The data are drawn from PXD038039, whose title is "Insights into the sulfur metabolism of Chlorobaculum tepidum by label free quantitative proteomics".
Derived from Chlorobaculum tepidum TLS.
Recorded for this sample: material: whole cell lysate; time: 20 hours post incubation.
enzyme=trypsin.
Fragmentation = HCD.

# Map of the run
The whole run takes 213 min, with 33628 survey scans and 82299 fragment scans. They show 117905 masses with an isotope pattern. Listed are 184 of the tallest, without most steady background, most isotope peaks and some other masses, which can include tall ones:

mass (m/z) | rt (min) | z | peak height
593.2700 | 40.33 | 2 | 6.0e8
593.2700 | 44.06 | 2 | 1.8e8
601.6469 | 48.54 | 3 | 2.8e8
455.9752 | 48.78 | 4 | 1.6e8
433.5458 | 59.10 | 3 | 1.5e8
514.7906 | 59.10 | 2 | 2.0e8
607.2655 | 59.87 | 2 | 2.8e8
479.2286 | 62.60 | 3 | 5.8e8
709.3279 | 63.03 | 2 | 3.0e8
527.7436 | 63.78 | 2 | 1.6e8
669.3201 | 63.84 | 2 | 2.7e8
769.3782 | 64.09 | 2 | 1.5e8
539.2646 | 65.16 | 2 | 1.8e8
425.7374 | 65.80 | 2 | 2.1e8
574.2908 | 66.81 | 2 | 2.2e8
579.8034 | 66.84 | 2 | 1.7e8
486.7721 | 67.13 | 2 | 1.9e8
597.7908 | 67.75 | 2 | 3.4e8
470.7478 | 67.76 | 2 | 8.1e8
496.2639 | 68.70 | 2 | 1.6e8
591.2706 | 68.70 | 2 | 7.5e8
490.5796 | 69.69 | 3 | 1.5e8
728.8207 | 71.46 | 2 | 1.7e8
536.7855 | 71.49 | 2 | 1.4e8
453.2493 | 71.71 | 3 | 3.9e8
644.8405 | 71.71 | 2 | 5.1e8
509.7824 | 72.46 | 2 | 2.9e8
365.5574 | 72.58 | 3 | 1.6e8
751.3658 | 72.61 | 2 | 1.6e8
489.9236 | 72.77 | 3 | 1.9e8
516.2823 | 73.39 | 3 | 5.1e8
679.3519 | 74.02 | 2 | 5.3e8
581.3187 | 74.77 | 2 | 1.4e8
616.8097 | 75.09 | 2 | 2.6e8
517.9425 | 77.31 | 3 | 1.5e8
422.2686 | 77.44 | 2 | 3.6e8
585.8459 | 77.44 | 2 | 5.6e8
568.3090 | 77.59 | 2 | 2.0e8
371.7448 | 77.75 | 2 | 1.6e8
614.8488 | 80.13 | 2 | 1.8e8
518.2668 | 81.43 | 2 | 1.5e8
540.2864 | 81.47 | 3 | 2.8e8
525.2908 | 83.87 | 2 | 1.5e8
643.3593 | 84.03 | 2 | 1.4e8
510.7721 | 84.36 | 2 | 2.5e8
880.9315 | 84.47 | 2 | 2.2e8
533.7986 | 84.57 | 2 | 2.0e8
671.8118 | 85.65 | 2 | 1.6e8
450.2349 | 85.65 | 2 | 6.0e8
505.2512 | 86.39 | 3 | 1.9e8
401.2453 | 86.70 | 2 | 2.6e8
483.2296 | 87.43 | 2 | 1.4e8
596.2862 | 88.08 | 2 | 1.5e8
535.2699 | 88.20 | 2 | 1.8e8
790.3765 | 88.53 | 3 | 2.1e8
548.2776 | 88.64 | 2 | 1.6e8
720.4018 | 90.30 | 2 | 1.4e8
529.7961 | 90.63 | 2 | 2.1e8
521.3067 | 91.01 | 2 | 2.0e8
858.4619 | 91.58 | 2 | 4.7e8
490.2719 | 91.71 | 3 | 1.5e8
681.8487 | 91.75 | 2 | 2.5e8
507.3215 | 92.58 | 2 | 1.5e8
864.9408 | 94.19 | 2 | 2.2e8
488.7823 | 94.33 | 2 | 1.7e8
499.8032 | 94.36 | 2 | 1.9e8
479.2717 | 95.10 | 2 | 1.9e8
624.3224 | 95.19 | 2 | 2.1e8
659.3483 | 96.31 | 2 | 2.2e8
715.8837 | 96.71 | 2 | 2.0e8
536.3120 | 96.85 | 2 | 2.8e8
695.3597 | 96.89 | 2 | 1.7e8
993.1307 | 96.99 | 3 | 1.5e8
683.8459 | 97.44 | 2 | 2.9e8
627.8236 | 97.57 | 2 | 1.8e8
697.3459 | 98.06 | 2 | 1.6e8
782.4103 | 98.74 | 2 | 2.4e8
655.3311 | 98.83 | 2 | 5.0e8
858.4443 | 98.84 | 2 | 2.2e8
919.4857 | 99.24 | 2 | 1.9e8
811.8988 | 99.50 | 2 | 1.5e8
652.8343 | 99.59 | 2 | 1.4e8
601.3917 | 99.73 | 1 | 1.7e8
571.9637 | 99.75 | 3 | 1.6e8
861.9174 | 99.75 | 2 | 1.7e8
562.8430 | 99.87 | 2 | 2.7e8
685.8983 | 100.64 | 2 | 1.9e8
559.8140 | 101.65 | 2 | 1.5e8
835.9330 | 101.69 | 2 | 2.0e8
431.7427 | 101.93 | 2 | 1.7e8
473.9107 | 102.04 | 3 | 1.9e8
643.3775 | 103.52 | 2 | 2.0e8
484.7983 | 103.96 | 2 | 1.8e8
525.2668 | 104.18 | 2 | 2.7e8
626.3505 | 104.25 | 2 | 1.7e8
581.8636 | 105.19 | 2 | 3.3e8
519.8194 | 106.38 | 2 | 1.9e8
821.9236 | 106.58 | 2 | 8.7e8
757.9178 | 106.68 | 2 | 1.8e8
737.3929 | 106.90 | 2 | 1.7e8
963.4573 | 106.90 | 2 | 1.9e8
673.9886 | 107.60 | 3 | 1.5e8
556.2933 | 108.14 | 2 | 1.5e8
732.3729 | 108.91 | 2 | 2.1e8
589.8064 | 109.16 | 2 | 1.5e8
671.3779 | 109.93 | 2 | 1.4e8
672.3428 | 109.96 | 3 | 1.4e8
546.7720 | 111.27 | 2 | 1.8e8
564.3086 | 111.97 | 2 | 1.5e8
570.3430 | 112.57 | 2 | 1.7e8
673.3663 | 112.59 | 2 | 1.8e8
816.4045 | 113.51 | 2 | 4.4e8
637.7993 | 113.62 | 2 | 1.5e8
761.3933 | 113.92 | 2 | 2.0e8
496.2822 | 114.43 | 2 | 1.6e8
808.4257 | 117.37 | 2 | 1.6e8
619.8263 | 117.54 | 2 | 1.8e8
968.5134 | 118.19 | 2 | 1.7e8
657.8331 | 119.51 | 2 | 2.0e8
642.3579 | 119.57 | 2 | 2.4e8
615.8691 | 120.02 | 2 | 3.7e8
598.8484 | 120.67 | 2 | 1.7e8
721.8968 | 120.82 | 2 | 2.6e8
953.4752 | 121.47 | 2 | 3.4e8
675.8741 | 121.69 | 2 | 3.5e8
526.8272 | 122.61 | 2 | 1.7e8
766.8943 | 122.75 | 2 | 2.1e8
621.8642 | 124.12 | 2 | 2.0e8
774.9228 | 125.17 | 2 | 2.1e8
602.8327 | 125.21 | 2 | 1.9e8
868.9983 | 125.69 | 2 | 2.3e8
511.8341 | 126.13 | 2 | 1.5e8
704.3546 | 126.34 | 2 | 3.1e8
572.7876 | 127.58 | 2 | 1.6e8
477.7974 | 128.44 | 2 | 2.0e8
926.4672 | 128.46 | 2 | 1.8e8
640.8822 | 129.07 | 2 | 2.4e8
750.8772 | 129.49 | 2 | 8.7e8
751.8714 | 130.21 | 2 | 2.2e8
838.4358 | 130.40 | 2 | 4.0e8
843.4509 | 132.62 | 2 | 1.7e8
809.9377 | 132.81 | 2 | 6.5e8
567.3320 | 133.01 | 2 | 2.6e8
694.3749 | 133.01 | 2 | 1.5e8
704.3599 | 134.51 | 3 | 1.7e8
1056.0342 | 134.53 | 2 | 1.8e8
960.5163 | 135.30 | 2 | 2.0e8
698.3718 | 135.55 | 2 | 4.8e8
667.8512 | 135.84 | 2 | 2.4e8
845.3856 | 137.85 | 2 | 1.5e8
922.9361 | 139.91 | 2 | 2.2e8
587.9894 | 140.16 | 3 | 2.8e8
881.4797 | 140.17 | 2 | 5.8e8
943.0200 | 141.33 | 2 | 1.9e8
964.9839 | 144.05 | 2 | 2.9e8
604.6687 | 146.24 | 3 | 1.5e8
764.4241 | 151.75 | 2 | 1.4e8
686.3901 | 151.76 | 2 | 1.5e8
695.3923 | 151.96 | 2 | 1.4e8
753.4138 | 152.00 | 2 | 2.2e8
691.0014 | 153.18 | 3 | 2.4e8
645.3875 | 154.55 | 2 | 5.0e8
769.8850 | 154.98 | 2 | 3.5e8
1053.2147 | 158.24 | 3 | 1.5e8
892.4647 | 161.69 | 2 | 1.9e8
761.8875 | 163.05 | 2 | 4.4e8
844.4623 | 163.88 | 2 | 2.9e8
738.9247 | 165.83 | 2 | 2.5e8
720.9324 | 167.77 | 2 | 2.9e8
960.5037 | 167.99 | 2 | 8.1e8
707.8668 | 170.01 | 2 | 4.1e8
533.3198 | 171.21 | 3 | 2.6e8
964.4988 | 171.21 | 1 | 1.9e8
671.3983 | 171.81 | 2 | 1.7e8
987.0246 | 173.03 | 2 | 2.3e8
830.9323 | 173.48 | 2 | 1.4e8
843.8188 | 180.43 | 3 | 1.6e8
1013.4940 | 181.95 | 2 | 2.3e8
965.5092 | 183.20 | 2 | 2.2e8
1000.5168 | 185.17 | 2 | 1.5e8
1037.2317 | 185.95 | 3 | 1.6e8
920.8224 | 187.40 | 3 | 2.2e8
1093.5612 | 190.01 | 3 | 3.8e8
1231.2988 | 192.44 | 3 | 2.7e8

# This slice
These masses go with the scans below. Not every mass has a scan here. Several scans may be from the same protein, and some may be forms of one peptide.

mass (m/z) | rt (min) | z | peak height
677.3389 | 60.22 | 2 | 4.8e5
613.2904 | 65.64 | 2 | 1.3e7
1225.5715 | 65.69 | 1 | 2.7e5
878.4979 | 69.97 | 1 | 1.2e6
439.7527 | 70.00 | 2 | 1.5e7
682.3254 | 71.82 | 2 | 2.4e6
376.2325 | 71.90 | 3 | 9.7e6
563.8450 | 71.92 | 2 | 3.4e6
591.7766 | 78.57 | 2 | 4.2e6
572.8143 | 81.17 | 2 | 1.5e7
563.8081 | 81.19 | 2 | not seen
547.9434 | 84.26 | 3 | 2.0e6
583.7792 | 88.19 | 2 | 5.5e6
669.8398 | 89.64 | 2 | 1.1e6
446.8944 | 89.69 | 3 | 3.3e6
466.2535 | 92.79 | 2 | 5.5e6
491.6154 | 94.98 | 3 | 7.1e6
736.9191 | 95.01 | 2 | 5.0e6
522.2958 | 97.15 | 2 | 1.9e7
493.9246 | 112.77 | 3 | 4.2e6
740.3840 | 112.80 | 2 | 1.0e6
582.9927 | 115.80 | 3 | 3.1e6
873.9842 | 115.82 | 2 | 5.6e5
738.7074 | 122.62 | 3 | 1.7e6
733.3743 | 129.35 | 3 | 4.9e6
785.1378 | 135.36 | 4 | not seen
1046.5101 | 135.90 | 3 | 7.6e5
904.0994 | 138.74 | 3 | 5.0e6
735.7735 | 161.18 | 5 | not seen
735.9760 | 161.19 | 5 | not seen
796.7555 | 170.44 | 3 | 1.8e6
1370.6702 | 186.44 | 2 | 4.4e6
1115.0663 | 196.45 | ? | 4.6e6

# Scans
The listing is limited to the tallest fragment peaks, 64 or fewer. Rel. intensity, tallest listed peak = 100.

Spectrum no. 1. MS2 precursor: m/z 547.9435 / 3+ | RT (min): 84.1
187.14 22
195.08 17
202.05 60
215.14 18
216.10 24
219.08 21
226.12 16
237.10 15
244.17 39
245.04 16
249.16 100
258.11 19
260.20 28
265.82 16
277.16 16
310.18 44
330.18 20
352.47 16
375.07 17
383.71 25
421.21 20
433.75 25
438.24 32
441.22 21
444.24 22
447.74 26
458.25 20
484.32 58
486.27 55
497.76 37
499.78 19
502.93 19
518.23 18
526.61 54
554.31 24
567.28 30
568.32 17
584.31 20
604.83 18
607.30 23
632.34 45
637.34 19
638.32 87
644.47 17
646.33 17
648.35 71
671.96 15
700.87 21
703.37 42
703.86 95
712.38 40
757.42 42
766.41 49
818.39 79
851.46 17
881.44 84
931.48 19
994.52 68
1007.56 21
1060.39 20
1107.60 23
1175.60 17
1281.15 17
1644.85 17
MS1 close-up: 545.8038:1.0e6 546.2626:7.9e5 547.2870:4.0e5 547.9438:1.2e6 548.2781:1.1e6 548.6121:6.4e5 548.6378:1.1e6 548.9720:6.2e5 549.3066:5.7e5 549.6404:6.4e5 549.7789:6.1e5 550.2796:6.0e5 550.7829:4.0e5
Ranking:
1. AM(ox)QSTLLDKAEQYK (0.99)
From: Argininosuccinate lyase (argH, Q8KDJ5)
Ions assigned: 703.86 is y12-NH3²⁺, 638.32 is y5, 881.44 is y7, 648.35 is y11²⁺, 994.52 is y8, 526.61 is precursor-CH4SO³⁺, 766.41 is y6, 310.18 is y2, 703.37 is y12-H2O²⁺, 712.38 is y12²⁺, 497.76 is y8²⁺, 438.24 is y3, 567.28 is y4, 383.71 is y6²⁺, 554.31 is y9²⁺, 216.10 is int. QS, 1107.60 is y9, 187.14 is int. TL-CO, 441.22 is y7²⁺, 219.08 is b2, 421.21 is y3-NH3, 584.31 is b6-CH4SO, 258.11 is int. EQ, 215.14 is int. TL, 604.83 is y10²⁺
Looks chimeric with: RITDLTGHLQQHPK, 3+, precursor 548.64. Ions: 244.17 is y2, 486.27 is b4, 637.34 is y5, 757.42 is b7, 1007.56 is b9

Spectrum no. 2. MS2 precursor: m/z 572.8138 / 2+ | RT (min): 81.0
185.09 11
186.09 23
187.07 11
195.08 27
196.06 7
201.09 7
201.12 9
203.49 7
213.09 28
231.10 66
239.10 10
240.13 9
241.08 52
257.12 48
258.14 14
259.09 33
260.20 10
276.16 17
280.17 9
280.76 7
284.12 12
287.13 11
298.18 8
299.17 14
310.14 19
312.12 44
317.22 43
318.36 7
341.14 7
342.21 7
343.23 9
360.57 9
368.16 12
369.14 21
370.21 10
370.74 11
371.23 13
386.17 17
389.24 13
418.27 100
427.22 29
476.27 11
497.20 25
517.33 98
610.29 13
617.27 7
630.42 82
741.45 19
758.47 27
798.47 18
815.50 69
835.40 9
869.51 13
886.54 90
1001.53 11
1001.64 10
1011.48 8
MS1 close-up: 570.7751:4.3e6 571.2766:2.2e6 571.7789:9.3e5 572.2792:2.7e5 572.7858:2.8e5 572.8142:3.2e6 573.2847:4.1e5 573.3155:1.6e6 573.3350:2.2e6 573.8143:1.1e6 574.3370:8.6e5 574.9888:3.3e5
Ranking:
1. EEAGQIVTGLK (0.99)
From: Argininosuccinate lyase (argH, Q8KDJ5)
Ions assigned: 418.27 is y4, 517.33 is y5, 886.54 is y9, 630.42 is y6, 815.50 is y8, 231.10 is a2, 241.08 is b2-H2O, 257.12 is int. AGQ, 312.12 is b3-H2O, 317.22 is y3, 259.09 is b2, 758.47 is y7, 497.20 is b5-H2O, 186.09 is int. GQ, 369.14 is b4-H2O, 741.45 is y7-NH3, 798.47 is y8-NH3, 386.17 is int. EAGQ, 258.14 is int. VTG, 299.17 is int. GQI, 371.23 is y7-NH3²⁺, 610.29 is b6-H2O, 869.51 is y9-NH3, 370.74 is y7-H2O²⁺, 370.21 is int. AGQI, 260.20 is y2, 240.13 is int. VTG-H2O, 201.12 is int. VT, 201.09 is int. EA

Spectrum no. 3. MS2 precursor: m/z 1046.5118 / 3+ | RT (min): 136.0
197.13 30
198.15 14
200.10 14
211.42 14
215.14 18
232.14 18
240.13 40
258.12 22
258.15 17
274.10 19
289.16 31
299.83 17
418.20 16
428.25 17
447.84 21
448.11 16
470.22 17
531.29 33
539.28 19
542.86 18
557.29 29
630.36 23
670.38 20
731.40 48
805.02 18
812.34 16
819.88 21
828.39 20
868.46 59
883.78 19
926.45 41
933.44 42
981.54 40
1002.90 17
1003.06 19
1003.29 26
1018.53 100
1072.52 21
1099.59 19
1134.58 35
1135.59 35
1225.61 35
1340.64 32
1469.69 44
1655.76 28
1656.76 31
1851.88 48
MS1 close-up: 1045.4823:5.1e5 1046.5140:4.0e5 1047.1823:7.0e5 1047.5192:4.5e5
Ranking:
1. AVEKEIESGELTPVWEDEDIHTVIENR (0.99)
From: Argininosuccinate lyase (argH, Q8KDJ5)
Ions assigned: 868.46 is y7, 731.40 is y6, 1851.88 is y15, 1469.69 is y12, 926.45 is y15²⁺, 981.54 is y8, 240.13 is int. EK-H2O, 1225.61 is y10, 531.29 is y4, 1340.64 is y11, 1656.76 is y13 isotope, 289.16 is y2, 197.13 is int. PV, 557.29 is b5, 1655.76 is y13, 630.36 is y5, 819.88 is y13-NH3²⁺, 1072.52 is b10, 828.39 is y13²⁺, 670.38 is b6, 274.10 is int. ESG, 539.28 is b5-H2O, 215.14 is int. LT, 428.25 is b4, 258.15 is int. EK, 418.20 is y3

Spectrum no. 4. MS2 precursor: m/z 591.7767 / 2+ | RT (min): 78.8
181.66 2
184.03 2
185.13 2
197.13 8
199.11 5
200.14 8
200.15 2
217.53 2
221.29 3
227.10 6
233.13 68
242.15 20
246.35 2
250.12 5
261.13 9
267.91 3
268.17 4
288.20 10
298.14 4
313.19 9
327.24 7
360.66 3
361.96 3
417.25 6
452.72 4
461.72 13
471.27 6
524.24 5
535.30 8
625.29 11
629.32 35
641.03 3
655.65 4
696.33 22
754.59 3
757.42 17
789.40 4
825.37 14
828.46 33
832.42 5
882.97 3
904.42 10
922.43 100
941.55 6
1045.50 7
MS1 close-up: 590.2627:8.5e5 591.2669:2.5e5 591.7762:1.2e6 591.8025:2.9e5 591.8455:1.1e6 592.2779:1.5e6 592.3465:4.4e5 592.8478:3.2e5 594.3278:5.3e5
Ranking:
1. M(ox)LPEATFSDR (0.99)
From: Uncharacterized protein (CT1812, Q8KBH5)
Ions assigned: 922.43 is y8, 233.13 is a2, 696.33 is y6, 825.37 is y7, 461.72 is y8²⁺, 625.29 is y5, 904.42 is y8-H2O, 261.13 is b2, 197.13 is b2-CH4SO, 227.10 is int. PE, 524.24 is y4, 199.11 is int. PE-CO, 452.72 is y8-H2O²⁺, 298.14 is int. PEA

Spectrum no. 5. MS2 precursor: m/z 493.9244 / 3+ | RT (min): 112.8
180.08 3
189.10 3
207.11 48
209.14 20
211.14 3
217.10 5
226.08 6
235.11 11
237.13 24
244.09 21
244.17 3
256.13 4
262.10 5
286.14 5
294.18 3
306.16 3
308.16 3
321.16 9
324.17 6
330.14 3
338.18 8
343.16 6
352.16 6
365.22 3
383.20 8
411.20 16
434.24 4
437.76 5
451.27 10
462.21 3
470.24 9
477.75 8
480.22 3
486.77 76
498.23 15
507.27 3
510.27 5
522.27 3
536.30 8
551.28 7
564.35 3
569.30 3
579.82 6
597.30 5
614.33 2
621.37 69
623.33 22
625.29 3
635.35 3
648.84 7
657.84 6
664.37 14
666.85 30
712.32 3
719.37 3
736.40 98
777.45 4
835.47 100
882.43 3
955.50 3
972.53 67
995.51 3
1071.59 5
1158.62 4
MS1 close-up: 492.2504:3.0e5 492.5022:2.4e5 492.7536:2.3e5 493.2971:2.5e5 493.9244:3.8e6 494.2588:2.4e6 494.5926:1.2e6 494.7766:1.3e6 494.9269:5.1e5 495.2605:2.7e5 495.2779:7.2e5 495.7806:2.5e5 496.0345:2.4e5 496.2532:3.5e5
Ranking:
1. FSSSVHVDGLLYR (0.99)
From: Argininosuccinate lyase (argH, Q8KDJ5)
Ions assigned: 835.47 is y7, 736.40 is y6, 486.77 is y8²⁺, 621.37 is y5, 972.53 is y8, 207.11 is a2, 666.85 is y12²⁺, 237.13 is int. VH, 623.33 is y11²⁺, 244.09 is int. SSS-H2O, 209.14 is int. VH-CO, 411.20 is int. SSVH, 235.11 is b2, 451.27 is y3, 321.16 is y2-NH3, 338.18 is y2, 536.30 is y9²⁺, 352.16 is int. HVD, 657.84 is y12-H2O²⁺, 579.82 is y10²⁺, 324.17 is int. SVH, 262.10 is int. SSS, 1071.59 is y9, 217.10 is b2-H2O, 286.14 is int. DGL, 434.24 is y3-NH3, 1158.62 is y10, 955.50 is y8-NH3, 306.16 is int. SVH-H2O, 564.35 is y4, 719.37 is y6-NH3, 614.33 is y11-H2O²⁺

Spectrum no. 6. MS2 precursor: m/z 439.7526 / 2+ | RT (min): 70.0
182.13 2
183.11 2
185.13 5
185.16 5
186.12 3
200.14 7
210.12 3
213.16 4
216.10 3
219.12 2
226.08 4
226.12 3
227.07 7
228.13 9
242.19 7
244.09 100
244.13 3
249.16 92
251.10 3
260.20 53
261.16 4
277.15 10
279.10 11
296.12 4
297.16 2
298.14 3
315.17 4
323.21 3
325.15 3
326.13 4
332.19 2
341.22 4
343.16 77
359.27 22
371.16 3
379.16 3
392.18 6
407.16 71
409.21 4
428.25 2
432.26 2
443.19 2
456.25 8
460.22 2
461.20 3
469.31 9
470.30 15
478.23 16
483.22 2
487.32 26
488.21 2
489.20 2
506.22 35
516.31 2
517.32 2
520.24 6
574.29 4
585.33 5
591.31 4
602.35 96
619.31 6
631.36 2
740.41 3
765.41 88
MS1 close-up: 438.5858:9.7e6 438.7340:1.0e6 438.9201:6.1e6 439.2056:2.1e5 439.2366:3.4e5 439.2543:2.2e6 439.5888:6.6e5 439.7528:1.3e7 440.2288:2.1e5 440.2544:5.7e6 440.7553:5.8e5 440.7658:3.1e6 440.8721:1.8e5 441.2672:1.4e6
Ranking:
1. LYDQVIK (0.99)
From: Uncharacterized protein (CT1812, Q8KBH5)
Ions assigned: 244.09 is int. DQ, 602.35 is y5, 249.16 is a2, 765.41 is y6, 343.16 is int. DQV, 407.16 is int. YDQ, 260.20 is y2, 506.22 is int. YDQV, 487.32 is y4, 359.27 is y3, 470.30 is y4-NH3, 279.10 is int. YD, 277.15 is b2, 228.13 is int. QV, 469.31 is y4-H2O, 456.25 is int. DQVI, 242.19 is y2-H2O, 200.14 is int. QV-CO, 619.31 is b5, 520.24 is b4, 392.18 is b3, 185.16 is int. VI-CO, 585.33 is y5-NH3, 591.31 is a5, 213.16 is int. VI, 341.22 is int. QVI, 216.10 is int. DQ-CO, 251.10 is int. YD-CO

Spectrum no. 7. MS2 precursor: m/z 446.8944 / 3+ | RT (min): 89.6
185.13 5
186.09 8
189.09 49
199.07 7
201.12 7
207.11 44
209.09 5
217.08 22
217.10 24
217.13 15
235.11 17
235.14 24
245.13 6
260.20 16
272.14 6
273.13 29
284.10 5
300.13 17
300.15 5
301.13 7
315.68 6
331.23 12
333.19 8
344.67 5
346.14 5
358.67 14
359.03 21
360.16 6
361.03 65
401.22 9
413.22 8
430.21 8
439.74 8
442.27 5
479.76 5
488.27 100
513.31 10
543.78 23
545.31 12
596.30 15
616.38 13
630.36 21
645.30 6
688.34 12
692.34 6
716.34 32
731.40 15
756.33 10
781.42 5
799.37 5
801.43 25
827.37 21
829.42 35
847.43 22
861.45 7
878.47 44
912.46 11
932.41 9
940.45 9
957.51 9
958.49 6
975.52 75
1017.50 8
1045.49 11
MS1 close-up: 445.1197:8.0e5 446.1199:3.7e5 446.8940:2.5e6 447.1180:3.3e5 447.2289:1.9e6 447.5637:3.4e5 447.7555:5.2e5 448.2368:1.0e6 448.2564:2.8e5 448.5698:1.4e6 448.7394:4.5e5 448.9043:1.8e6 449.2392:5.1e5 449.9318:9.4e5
Ranking:
1. FSEPFDREALK (0.99)
From: Argininosuccinate lyase (argH, Q8KDJ5)
Ions assigned: 488.27 is y8²⁺, 975.52 is y8, 189.09 is int. SE-CO, 878.47 is y7, 207.11 is a2, 716.34 is int. PFDREA, 217.10 is b2-H2O, 543.78 is y9-H2O²⁺, 217.08 is int. SE, 235.11 is b2, 260.20 is y2, 731.40 is y6, 596.30 is y10²⁺, 217.13 is int. PF-CO, 616.38 is y5, 331.23 is y3, 957.51 is y8-H2O, 439.74 is y7²⁺, 861.45 is y7-NH3, 199.07 is int. SE-H2O, 245.13 is int. PF, 360.16 is int. PFD, 645.30 is int. PFDRE, 479.76 is y8-NH3²⁺, 346.14 is b3-H2O, 185.13 is int. AL

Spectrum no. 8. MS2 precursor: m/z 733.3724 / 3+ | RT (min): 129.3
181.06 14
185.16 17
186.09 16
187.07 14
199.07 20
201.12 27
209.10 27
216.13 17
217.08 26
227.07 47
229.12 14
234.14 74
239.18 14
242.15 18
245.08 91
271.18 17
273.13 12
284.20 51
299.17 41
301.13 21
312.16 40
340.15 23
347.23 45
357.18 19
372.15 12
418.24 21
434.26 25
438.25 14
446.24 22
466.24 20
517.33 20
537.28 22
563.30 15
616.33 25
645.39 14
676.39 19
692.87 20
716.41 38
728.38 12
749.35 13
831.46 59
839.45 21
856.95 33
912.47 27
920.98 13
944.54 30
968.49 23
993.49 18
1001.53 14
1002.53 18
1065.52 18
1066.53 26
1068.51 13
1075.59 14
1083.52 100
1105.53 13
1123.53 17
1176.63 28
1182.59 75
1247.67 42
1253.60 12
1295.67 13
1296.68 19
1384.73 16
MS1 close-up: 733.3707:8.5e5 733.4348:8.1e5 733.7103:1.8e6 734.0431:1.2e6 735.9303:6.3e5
Ranking:
1. EDIQGSIAHATMLGEQGIISK (0.99)
From: Argininosuccinate lyase (argH, Q8KDJ5)
Ions assigned: 245.08 is b2, 234.14 is y2, 831.46 is y8, 227.07 is b2-H2O, 347.23 is y3, 1247.67 is y12, 299.17 is int. IQG, 856.95 is y17²⁺, 944.54 is y9, 1176.63 is y11, 912.47 is y18-NH3²⁺, 201.12 is int. SI, 209.10 is int. AH, 217.08 is a2, 340.15 is b3-H2O, 517.33 is y5, 692.87 is y13²⁺, 357.18 is int. DIQ, 242.15 is int. IQ, 216.13 is y2-H2O, 1123.53 is b11, 1384.73 is y13, 186.09 is int. QG, 229.12 is int. DI, 187.07 is int. GE, 1075.59 is y10, 645.39 is y6, 920.98 is y18²⁺, 1105.53 is b11-H2O, 372.15 is int. GEQG, 728.38 is y14²⁺
Looks chimeric with: GIIVDEYLETSVK, 2+, precursor 733.39. Ions: 284.20 is b3, 434.26 is y4, 563.30 is y5, 676.39 is y6, 839.45 is y7, 968.49 is y8, 1083.52 is y9, 1182.59 is y10, 1295.67 is y11

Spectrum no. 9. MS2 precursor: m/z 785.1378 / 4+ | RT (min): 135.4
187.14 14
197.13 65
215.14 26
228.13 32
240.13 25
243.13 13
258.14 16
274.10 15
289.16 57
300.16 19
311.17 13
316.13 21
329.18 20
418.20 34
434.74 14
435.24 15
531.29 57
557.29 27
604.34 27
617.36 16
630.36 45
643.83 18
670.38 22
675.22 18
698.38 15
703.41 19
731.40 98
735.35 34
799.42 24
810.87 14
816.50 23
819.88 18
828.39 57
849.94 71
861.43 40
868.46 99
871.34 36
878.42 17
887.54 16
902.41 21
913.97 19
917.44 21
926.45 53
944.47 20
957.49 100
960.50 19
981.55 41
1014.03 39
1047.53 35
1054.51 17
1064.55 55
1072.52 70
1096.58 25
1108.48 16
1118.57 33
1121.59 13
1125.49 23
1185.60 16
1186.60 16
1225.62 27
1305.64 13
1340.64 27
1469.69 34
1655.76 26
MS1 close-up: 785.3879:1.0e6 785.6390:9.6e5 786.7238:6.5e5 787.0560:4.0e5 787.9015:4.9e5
The same neutral mass as scan 3, at another charge. Recurring here: scan 3's y7, y8, y10, y11, y12, y13, y13²⁺ and y15²⁺.
Ranking:
1. AVEKEIESGELTPVWEDEDIHTVIENR (0.99)
From: Argininosuccinate lyase (argH, Q8KDJ5)
Ions assigned: 868.46 is y7, 731.40 is y6, 1072.52 is b10, 197.13 is int. PV, 531.29 is y4, 289.16 is y2, 828.39 is y13²⁺, 926.45 is y15²⁺, 630.36 is y5, 981.55 is y8, 735.35 is y12²⁺, 1469.69 is y12, 418.20 is y3, 1225.62 is y10, 1340.64 is y11, 557.29 is b5, 215.14 is int. LT, 1655.76 is y13, 240.13 is int. EK-H2O, 1096.58 is y9, 799.42 is b7, 670.38 is b6, 917.44 is y15-H2O²⁺, 316.13 is int. WE, 300.16 is b3, 819.88 is y13-NH3²⁺, 643.83 is b12²⁺, 1054.51 is b10-H2O, 258.14 is int. EK, 1186.60 is b11 isotope, 1185.60 is b11, 435.24 is y7²⁺ isotope, 274.10 is int. ESG, 187.14 is int. LT-CO, 434.74 is y7²⁺, 243.13 is int. EI

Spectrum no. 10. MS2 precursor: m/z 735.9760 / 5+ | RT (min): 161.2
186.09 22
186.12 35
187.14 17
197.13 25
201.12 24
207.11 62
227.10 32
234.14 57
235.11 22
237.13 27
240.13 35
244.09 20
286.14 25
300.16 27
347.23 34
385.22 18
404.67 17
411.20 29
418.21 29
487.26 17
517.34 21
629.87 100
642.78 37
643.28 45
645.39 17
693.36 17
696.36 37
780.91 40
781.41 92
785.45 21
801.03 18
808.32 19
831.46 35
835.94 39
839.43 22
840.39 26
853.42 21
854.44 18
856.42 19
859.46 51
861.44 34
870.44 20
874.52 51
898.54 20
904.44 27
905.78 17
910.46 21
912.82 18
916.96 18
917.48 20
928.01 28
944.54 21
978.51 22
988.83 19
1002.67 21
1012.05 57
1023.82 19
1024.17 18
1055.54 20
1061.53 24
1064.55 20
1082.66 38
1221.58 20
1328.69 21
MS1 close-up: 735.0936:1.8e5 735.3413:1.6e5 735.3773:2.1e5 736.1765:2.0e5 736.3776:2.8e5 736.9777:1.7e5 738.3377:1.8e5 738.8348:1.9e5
Ranking:
1. FSSSVHVDGLLYREDIQGSIAHATM(ox)LGEQGIISK selected as M+1 (0.60)
From: Argininosuccinate lyase (argH, Q8KDJ5), if the peptide is right
Ions assigned: 207.11 is a2, 234.14 is y2, 831.46 is y8, 347.23 is y3, 235.11 is b2, 944.54 is y9, 517.34 is y5, 853.42 is b15²⁺, 645.39 is y6

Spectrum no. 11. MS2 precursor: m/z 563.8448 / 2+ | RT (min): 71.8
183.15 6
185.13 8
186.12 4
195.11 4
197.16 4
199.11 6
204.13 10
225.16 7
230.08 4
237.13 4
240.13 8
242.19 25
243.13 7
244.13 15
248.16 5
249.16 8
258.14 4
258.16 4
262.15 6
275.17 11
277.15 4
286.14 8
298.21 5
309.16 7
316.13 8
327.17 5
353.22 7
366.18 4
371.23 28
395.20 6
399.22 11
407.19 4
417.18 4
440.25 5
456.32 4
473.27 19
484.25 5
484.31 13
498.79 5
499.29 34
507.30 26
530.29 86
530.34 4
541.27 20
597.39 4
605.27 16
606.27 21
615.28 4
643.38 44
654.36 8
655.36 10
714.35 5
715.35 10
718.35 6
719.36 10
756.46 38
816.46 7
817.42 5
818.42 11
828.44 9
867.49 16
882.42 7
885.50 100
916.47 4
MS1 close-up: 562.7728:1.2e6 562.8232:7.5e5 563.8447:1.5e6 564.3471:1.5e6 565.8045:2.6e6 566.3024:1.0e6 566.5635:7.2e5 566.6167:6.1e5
Ranking:
1. LKELIGPTAGK (0.99)
From: Argininosuccinate lyase (argH, Q8KDJ5)
Ions assigned: 885.50 is y9, 530.29 is y6, 643.38 is y7, 756.46 is y8, 371.23 is b3, 507.30 is y10²⁺, 242.19 is b2, 473.27 is y5, 867.49 is y9-H2O, 484.31 is b4, 275.17 is y3, 204.13 is y2, 353.22 is b3-H2O, 225.16 is b2-NH3, 243.13 is int. EL, 199.11 is int. PT, 327.17 is int. GPTA, 498.79 is y10-NH3²⁺, 258.14 is y3-NH3, 186.12 is y2-H2O, 597.39 is b5, 456.32 is a4
Looks chimeric with: SGVYLGPEM(ox)R, 2+, precursor 562.77. Ions: 244.13 is b3, 407.19 is b4, 605.27 is y5, 718.35 is y6

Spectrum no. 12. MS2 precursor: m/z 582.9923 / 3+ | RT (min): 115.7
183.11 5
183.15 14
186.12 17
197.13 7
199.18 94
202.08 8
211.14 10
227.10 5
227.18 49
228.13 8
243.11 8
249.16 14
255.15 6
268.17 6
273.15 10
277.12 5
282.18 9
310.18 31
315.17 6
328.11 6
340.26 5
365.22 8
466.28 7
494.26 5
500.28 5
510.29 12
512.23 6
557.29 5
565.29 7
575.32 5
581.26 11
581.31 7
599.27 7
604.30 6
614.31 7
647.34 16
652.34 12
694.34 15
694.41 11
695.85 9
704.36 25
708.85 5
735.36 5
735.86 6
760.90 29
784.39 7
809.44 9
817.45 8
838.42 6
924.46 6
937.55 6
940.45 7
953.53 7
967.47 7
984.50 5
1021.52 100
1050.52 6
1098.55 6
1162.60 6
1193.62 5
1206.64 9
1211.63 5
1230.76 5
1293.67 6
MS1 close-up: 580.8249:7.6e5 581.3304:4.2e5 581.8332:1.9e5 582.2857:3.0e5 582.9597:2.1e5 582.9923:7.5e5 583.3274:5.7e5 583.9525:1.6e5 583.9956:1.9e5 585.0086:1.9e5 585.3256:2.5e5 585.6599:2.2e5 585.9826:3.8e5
Ranking:
1. ILLNSGKPDDALSIYK (0.99)
From: Uncharacterized protein (CT1812, Q8KBH5)
Ions assigned: 1021.52 is y9, 199.18 is a2, 227.18 is b2, 310.18 is y2, 760.90 is y14²⁺, 704.36 is y13²⁺, 186.12 is int. GK, 647.34 is y12²⁺, 510.29 is y4, 694.41 is y6, 273.15 is int. SGK, 1206.64 is y11, 809.44 is y7, 695.85 is y13-NH3²⁺, 228.13 is int. LN, 817.45 is y15²⁺, 202.08 is int. NS, 599.27 is int. PDDALS, 924.46 is y8, 328.11 is int. PDD, 255.15 is int. SGK-H2O, 1293.67 is y12, 512.23 is int. PDDAL, 315.17 is int. LNS, 340.26 is b3

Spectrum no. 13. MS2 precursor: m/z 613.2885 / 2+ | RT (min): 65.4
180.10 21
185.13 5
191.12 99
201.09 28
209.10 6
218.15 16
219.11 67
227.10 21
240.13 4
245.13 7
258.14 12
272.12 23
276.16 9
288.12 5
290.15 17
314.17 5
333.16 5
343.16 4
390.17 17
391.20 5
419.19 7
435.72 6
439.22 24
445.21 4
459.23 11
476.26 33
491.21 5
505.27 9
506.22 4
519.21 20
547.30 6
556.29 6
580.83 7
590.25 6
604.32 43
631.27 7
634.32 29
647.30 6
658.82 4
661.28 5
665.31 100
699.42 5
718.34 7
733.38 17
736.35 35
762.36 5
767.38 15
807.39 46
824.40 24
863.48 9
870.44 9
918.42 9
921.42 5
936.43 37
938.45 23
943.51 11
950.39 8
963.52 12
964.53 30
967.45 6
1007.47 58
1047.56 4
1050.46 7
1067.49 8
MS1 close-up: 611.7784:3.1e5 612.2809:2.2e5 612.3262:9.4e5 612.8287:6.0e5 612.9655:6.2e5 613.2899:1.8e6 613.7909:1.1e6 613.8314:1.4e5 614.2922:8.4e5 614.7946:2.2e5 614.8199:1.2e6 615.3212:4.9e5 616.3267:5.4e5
Ranking:
1. AFAEAAPEYEK (0.99)
From: Uncharacterized protein (CT1812, Q8KBH5)
Ions assigned: 665.31 is y5, 191.12 is a2, 219.11 is b2, 1007.47 is y9, 807.39 is y7, 936.43 is y8, 736.35 is y6, 201.09 is int. AE, 439.22 is y3, 272.12 is int. AEA, 227.10 is int. PE, 519.21 is int. PEYE, 290.15 is b3, 390.17 is int. PEY, 258.14 is y2-H2O, 918.42 is y8-H2O, 276.16 is y2, 718.34 is y6-H2O, 419.19 is b4, 647.30 is y5-H2O, 333.16 is y5²⁺, 391.20 is a4, 343.16 is int. AEAA, 240.13 is int. AAP

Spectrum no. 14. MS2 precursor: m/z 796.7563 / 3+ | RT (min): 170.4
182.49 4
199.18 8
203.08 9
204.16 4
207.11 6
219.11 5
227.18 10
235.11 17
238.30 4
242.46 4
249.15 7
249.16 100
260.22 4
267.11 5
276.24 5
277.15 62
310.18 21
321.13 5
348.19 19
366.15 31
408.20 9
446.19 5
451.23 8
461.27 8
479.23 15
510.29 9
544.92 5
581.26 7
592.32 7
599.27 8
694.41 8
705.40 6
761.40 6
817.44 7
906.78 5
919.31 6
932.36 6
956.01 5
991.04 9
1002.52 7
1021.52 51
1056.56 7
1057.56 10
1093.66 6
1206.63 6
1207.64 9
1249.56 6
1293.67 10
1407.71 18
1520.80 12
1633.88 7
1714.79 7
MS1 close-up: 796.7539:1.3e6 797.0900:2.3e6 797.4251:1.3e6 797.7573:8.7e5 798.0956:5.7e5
Relative to scan 12, this peptide measures about 641.29 Da heavier. Recurring here: that scan's y2, y4, y6, y9, y11, y12 and y15²⁺.
Ranking:
1. LYMAYILLNSGKPDDALSIYK (0.99)
From: Uncharacterized protein (CT1812, Q8KBH5)
Ions assigned: 249.16 is a2, 277.15 is b2, 1021.52 is y9, 366.15 is int. YMA, 310.18 is y2, 348.19 is int. AYI, 1407.71 is y13, 235.11 is int. AY, 479.23 is b4, 1520.80 is y14, 227.18 is int. IL, 1293.67 is y12, 510.29 is y4, 1207.64 is y11 isotope, 991.04 is y18²⁺, 203.08 is int. MA, 408.20 is b3, 199.18 is int. IL-CO, 599.27 is int. PDDALS, 451.23 is a4, 694.41 is y6, 461.27 is int. AYIL, 817.44 is y15²⁺, 1056.56 is y19²⁺, 1633.88 is y15, 1206.63 is y11, 207.11 is int. AY-CO

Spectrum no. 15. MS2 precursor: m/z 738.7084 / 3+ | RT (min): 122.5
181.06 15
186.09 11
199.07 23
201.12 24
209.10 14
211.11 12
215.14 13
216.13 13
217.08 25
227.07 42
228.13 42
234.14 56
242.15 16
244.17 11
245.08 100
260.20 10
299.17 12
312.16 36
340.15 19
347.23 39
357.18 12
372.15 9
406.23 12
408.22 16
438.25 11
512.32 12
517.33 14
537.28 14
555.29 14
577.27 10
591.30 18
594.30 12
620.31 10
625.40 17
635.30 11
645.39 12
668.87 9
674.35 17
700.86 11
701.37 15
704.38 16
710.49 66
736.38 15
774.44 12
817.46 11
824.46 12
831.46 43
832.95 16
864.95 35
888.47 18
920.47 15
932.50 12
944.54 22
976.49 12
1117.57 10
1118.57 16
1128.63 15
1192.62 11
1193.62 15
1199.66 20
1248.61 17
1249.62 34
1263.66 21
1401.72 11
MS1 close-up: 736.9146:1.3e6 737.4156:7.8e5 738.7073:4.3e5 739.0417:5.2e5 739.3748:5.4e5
Compared with scan 8, the neutral mass is about 16.01 Da heavier. The peaks in common include scan 8's b2, y2, y3, y5, y6, y8 and y9. Shifted by that mass, divided by the ion's charge: that scan's y11 to 1192.62, y12 to 1263.66, y13²⁺ to 700.86, y14²⁺ to 736.38, y17²⁺ to 864.95.
Ranking:
1. EDIQGSIAHATM(ox)LGEQGIISK (0.99)
From: Argininosuccinate lyase (argH, Q8KDJ5)
Ions assigned: 245.08 is b2, 234.14 is y2, 831.46 is y8, 227.07 is b2-H2O, 347.23 is y3, 864.95 is y17²⁺, 217.08 is a2, 201.12 is int. SI, 944.54 is y9, 1263.66 is y12, 1199.66 is y12-CH4SO, 340.15 is b3-H2O, 704.38 is y14-CH4SO²⁺, 832.95 is y17-CH4SO²⁺, 242.15 is int. IQ, 736.38 is y14²⁺, 920.47 is y18-NH3²⁺, 701.37 is y13²⁺ isotope, 1128.63 is y11-CH4SO, 1193.62 is y11 isotope, 209.10 is int. AH, 517.33 is y5, 216.13 is y2-H2O, 645.39 is y6, 299.17 is int. IQG, 774.44 is y7, 357.18 is int. DIQ, 1192.62 is y11, 700.86 is y13²⁺, 186.09 is int. QG, 372.15 is int. GEQG, 668.87 is y13-CH4SO²⁺

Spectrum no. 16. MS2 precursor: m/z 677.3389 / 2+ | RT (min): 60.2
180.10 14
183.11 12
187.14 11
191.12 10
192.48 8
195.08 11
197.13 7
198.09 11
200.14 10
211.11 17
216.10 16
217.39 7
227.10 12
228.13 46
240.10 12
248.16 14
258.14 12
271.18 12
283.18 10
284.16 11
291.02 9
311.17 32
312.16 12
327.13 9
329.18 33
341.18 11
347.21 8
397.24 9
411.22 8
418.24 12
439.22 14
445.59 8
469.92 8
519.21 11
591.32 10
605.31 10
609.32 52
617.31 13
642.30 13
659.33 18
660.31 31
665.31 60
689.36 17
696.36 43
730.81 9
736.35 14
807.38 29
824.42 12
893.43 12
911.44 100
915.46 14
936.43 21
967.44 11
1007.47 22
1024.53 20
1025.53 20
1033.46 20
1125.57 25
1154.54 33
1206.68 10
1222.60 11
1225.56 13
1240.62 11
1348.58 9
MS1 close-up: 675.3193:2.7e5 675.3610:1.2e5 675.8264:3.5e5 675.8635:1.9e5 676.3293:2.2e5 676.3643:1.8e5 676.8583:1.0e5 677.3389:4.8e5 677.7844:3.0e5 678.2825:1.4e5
Compared with scan 13, the neutral mass is about 128.10 Da heavier. Recurring here: that scan's y3, y5, y6, y7, y8 and y9. Shifted by that mass: that scan's b2 to 347.21 (b3 here), b3 to 418.24 (b4 here).
Ranking:
1. KAFAEAAPEYEK (0.99)
From: Uncharacterized protein (CT1812, Q8KBH5)
Ions assigned: 665.31 is y5, 1154.54 is y10, 807.38 is y7, 1007.47 is y9, 936.43 is y8, 689.36 is b7, 915.46 is b9, 439.22 is y3, 736.35 is y6, 1225.56 is y11, 258.14 is y2-H2O, 183.11 is b2-NH3, 418.24 is b4, 519.21 is int. PEYE, 200.14 is b2, 347.21 is b3
Looks chimeric with: INTISQSPTYTK, 2+, precursor 676.86. Ions: 228.13 is b2, 248.16 is y2, 329.18 is b3, 411.22 is y3, 609.32 is y5, 696.36 is y6, 824.42 is y7, 911.44 is y8, 1024.53 is y9, 1125.57 is y10

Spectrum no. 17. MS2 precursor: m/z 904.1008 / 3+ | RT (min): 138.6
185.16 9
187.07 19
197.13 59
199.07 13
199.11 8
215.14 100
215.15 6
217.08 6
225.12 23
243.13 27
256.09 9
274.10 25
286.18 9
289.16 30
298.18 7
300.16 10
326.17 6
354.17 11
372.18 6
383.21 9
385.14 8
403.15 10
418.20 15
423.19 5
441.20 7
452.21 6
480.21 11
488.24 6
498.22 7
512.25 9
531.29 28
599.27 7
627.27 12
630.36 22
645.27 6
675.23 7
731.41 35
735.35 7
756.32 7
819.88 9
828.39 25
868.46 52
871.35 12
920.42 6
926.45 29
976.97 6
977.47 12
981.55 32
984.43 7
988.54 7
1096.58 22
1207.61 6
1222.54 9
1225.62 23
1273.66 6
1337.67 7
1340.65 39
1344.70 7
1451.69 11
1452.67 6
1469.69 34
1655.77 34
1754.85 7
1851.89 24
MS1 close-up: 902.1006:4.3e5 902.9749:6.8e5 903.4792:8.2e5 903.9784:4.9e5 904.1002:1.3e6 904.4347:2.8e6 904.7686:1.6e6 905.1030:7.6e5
Compared with scan 3, the neutral mass is about 427.23 Da lighter. The peaks in common include scan 3's y8, y10, y11, y12, y13, y13²⁺, y15 and y15²⁺.
Ranking:
1. EIESGELTPVWEDEDIHTVIENR (0.99)
From: Argininosuccinate lyase (argH, Q8KDJ5)
Ions assigned: 215.14 is a2, 197.13 is int. PV, 868.46 is y7, 1340.65 is y11, 731.41 is y6, 1469.69 is y12, 1655.77 is y13, 981.55 is y8, 289.16 is y2, 926.45 is y15²⁺, 531.29 is y4, 243.13 is b2, 828.39 is y13²⁺, 274.10 is int. ESG, 1851.89 is y15, 1225.62 is y10, 225.12 is b2-H2O, 1096.58 is y9, 630.36 is y5, 187.07 is int. GE, 418.20 is y3, 199.07 is int. ES-H2O, 977.47 is y16²⁺ isotope, 1451.69 is y12-H2O, 354.17 is b3-H2O, 300.16 is int. GEL, 403.15 is int. ESGE, 383.21 is int. PVW, 819.88 is y13-NH3²⁺, 256.09 is int. ESG-H2O, 512.25 is int. PVWE, 199.11 is int. TP, 735.35 is y12²⁺, 298.18 is int. TPV, 498.22 is b5-H2O, 1754.85 is y14, 441.20 is b4-H2O, 756.32 is int. PVWEDE, 1452.67 is y12-NH3, 372.18 is b3, 645.27 is b6, 976.97 is y16²⁺, 217.08 is int. ES, 1207.61 is y10-H2O

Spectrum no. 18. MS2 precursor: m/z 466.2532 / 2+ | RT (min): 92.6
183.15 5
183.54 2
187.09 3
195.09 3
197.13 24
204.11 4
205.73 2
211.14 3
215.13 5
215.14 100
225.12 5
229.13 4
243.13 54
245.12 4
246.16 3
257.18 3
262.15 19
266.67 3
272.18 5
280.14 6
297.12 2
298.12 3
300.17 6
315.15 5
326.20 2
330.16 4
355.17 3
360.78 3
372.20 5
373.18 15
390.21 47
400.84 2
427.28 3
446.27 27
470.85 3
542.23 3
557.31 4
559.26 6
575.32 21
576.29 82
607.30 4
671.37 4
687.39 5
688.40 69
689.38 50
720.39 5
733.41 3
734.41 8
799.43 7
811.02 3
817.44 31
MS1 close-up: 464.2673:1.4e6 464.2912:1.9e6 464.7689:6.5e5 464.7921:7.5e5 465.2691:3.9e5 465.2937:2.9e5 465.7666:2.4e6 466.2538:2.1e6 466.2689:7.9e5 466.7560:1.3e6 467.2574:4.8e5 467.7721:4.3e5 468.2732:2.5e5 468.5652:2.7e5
Ranking:
1. ELLWQSR (0.99)
From: Argininosuccinate lyase (argH, Q8KDJ5)
Ions assigned: 215.14 is a2, 576.29 is y4, 243.13 is b2, 689.38 is y5, 390.21 is y3, 262.15 is y2, 373.18 is y3-NH3, 559.26 is y4-NH3, 300.17 is int. LW, 280.14 is y4-NH3²⁺, 372.20 is y3-H2O, 272.18 is int. LW-CO, 225.12 is b2-H2O, 315.15 is int. WQ, 245.12 is y2-NH3
Looks chimeric with: IELESLAR, 2+, precursor 465.77. Ions: 246.16 is y2, 446.27 is y4, 575.32 is y5, 688.40 is y6, 817.44 is y7

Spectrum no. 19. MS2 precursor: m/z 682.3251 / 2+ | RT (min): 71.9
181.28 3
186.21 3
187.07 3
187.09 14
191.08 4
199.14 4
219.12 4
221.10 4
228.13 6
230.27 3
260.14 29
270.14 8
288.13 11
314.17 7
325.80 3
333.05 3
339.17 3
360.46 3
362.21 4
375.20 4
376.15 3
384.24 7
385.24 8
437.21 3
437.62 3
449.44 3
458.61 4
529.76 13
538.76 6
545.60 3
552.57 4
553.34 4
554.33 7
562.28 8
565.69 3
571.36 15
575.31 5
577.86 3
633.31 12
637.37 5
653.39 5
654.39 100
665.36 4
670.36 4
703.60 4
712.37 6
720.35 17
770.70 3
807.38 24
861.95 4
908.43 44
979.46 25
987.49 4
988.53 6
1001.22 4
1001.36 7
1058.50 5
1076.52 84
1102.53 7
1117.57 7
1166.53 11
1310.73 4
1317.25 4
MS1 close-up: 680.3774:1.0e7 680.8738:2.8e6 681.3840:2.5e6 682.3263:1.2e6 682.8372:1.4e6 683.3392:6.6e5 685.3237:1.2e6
Ranking:
1. TWPATSSAGMAQR (0.99)
From: Uncharacterized protein (CT1812, Q8KBH5)
Ions assigned: 1076.52 is y11, 908.43 is y9, 260.14 is a2, 979.46 is y10, 807.38 is y8, 720.35 is y7, 529.76 is y11-H2O²⁺, 633.31 is y6, 288.13 is b2, 270.14 is int. PAT, 562.28 is y5, 538.76 is y11²⁺, 1058.50 is y11-H2O

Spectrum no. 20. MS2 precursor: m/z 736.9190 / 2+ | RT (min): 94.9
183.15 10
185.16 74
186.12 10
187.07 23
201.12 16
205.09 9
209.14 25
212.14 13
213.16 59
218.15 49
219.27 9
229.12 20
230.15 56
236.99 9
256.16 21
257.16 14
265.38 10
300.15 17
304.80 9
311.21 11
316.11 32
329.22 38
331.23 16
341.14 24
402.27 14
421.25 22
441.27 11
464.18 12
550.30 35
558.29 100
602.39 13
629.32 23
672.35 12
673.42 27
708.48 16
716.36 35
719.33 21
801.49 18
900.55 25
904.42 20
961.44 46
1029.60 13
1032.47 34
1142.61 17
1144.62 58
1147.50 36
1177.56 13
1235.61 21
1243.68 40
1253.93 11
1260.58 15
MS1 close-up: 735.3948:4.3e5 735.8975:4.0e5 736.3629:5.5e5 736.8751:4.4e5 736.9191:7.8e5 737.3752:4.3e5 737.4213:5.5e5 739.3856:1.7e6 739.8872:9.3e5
Ranking:
1. TKVDEVQASLALAK (0.99)
From: Uncharacterized protein (CT1812, Q8KBH5)
Ions assigned: 1144.62 is y11, 230.15 is b2, 218.15 is y2, 1243.68 is y12, 329.22 is b3, 673.42 is y7, 900.55 is y9, 256.16 is int. ALA, 801.49 is y8, 1142.61 is b11, 331.23 is y3, 201.12 is y2-NH3, 402.27 is y4, 602.39 is y6, 212.14 is b2-H2O, 1029.60 is y10, 672.35 is b6, 311.21 is b3-H2O
Looks chimeric with: LVLDAGGMSAPAGDAK, 2+, precursor 736.88. Ions: 213.16 is b2, 441.27 is b4, 558.29 is y6, 629.32 is y7, 716.36 is y8, 904.42 is y10, 961.44 is y11, 1032.47 is y12, 1147.50 is y13, 1260.58 is y14

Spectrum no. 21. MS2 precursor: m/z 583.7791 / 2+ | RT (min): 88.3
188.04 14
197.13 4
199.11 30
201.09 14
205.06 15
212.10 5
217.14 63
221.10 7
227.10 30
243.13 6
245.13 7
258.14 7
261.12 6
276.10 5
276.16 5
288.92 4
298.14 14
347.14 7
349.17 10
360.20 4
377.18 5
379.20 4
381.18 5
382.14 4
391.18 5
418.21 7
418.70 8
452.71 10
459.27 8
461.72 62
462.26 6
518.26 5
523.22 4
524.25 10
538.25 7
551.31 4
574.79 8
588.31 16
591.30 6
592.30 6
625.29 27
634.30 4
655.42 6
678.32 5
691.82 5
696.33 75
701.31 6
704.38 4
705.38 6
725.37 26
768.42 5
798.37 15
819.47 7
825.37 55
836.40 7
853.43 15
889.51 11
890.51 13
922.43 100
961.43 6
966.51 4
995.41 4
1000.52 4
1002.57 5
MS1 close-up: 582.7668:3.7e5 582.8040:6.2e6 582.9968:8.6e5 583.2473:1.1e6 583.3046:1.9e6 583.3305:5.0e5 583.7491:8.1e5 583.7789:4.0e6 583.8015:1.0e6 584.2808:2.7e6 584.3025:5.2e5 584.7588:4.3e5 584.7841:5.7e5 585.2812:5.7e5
Relative to scan 4, the neutral mass is about 16.00 Da lighter. Shared peaks include scan 4's y4, y5, y6, y7, y8 and y8²⁺. Moved by the same mass: that scan's b2 to 245.13.
Ranking:
1. MLPEATFSDR (0.99)
From: Uncharacterized protein (CT1812, Q8KBH5)
Ions assigned: 922.43 is y8, 696.33 is y6, 217.14 is a2, 461.72 is y8²⁺, 825.37 is y7, 199.11 is int. PE-CO, 227.10 is int. PE, 625.29 is y5, 298.14 is int. PEA, 201.09 is int. EA, 524.25 is y4, 452.71 is y8-H2O²⁺, 245.13 is b2, 377.18 is y3, 678.32 is y6-H2O, 518.26 is y9²⁺
Looks chimeric with: GM(ox)YPYFDEK, 2+, precursor 583.25. Ions: 205.06 is b2, 276.16 is y2, 391.18 is y3, 538.25 is y4, 701.31 is y5, 798.37 is y6, 961.43 is y7

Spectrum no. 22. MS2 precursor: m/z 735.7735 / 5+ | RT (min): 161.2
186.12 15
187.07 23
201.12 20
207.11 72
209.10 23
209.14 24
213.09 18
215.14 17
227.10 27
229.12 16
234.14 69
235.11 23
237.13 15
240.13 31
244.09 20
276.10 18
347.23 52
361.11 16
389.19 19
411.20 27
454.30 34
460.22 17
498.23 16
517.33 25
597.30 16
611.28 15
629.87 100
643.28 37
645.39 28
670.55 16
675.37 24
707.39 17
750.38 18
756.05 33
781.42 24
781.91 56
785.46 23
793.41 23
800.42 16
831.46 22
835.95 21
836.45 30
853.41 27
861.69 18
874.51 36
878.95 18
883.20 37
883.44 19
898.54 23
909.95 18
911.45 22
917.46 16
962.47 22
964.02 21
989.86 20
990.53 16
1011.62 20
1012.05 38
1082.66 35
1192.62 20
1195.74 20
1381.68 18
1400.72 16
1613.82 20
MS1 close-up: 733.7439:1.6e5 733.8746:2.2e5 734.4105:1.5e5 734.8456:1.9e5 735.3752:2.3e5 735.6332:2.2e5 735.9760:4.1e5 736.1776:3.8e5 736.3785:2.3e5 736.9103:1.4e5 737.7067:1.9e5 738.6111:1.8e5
Against scan 15, this peptide measures about 1460.73 Da heavier. Recurring here: that scan's y2, y3, y5, y6, y8 and y11.
Ranking:
1. FSSSVHVDGLLYREDIQGSIAHATM(ox)LGEQGIISK (0.90)
From: Argininosuccinate lyase (argH, Q8KDJ5)
Ions assigned: 207.11 is a2, 234.14 is y2, 347.23 is y3, 836.45 is y16²⁺, 645.39 is y6, 411.20 is int. SSVH, 853.41 is b15²⁺, 517.33 is y5, 235.11 is b2, 831.46 is y8, 1192.62 is y11, 909.95 is b16²⁺, 1400.72 is y13

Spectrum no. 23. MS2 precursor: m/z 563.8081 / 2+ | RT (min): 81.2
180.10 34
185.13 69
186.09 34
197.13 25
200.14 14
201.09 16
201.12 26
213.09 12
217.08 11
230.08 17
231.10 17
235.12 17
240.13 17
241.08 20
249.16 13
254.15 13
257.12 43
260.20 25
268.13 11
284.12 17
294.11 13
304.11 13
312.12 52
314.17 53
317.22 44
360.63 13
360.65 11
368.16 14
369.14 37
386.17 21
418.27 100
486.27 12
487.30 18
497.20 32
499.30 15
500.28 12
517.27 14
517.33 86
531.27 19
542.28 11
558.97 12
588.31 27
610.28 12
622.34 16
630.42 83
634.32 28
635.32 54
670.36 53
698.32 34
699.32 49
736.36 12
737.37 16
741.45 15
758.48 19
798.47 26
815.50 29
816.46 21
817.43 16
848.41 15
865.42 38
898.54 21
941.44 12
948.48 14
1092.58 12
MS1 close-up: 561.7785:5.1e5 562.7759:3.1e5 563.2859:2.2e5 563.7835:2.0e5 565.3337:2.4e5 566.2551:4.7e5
Against scan 2, the neutral mass is about 18.01 Da lighter. Shared peaks include scan 2's y2, y3, y4, y5, y6, y7 and y8. Moved by the same mass: that scan's b2 to 241.08.
Ranking:
1. (pyro)-EEAGQIVTGLK (0.75)
From: Argininosuccinate lyase (argH, Q8KDJ5), if the peptide is right
Ions assigned: 418.27 is y4, 517.33 is y5, 630.42 is y6, 312.12 is b3, 317.22 is y3, 257.12 is int. AGQ, 369.14 is b4, 497.20 is b5, 815.50 is y8, 798.47 is y8-NH3, 260.20 is y2, 386.17 is int. EAGQ, 241.08 is b2, 758.48 is y7, 284.12 is a3, 741.45 is y7-NH3, 294.11 is b3-H2O, 213.09 is a2, 610.28 is b6

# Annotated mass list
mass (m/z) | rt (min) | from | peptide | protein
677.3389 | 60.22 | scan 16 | KAFAEAAPEYEK | Uncharacterized protein (Q8KBH5)
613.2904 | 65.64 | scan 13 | AFAEAAPEYEK | Uncharacterized protein (Q8KBH5)
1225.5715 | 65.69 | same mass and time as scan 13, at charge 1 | AFAEAAPEYEK | Uncharacterized protein (Q8KBH5)
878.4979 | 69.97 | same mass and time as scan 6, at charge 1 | LYDQVIK | Uncharacterized protein (Q8KBH5)
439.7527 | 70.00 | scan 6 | LYDQVIK | Uncharacterized protein (Q8KBH5)
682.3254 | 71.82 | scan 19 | TWPATSSAGMAQR | Uncharacterized protein (Q8KBH5)
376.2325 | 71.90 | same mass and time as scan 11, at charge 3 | LKELIGPTAGK | argH
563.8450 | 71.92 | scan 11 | LKELIGPTAGK | argH
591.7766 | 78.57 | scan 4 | M(ox)LPEATFSDR | Uncharacterized protein (Q8KBH5)
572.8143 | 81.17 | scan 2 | EEAGQIVTGLK | argH
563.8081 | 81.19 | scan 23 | (pyro)-EEAGQIVTGLK (uncertain) | argH, if the peptide is right
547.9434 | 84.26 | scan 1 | AM(ox)QSTLLDKAEQYK | argH
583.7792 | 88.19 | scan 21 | MLPEATFSDR | Uncharacterized protein (Q8KBH5)
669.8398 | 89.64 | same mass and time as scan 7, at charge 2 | FSEPFDREALK | argH
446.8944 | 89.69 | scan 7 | FSEPFDREALK | argH
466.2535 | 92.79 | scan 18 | ELLWQSR | argH
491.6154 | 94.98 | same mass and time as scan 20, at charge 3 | TKVDEVQASLALAK | Uncharacterized protein (Q8KBH5)
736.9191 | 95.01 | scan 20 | TKVDEVQASLALAK | Uncharacterized protein (Q8KBH5)
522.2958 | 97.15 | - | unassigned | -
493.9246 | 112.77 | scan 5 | FSSSVHVDGLLYR | argH
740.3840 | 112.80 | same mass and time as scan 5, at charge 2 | FSSSVHVDGLLYR | argH
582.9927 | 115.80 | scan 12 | ILLNSGKPDDALSIYK | Uncharacterized protein (Q8KBH5)
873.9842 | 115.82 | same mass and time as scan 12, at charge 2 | ILLNSGKPDDALSIYK | Uncharacterized protein (Q8KBH5)
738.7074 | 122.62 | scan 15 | EDIQGSIAHATM(ox)LGEQGIISK | argH
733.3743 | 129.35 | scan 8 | EDIQGSIAHATMLGEQGIISK | argH
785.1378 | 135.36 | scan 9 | AVEKEIESGELTPVWEDEDIHTVIENR | argH
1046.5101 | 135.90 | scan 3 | AVEKEIESGELTPVWEDEDIHTVIENR | argH
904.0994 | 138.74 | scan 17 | EIESGELTPVWEDEDIHTVIENR | argH
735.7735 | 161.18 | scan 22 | FSSSVHVDGLLYREDIQGSIAHATM(ox)LGEQGIISK | argH
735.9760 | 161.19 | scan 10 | FSSSVHVDGLLYREDIQGSIAHATM(ox)LGEQGIISK selected as M+1 (uncertain) | argH, if the peptide is right
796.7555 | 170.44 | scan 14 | LYMAYILLNSGKPDDALSIYK | Uncharacterized protein (Q8KBH5)
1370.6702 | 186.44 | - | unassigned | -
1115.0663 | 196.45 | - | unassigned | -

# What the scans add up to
- Scans 1, 2, 3, 5, 7, 8, 9, 11, 15, 17, 18 and 22: 10 peptides of Argininosuccinate lyase (argH, Q8KDJ5). These scans cover residues 9-109 and 141-154 of its 463 residues. Scans 10 and 23 may belong here too.
- Scans 4, 6, 12, 13, 14, 16, 19, 20 and 21: 8 peptides of Uncharacterized protein (CT1812, Q8KBH5). These scans cover residues 27-36, 69-82, 123-143, 168-179 and 213-232 of its 247 residues.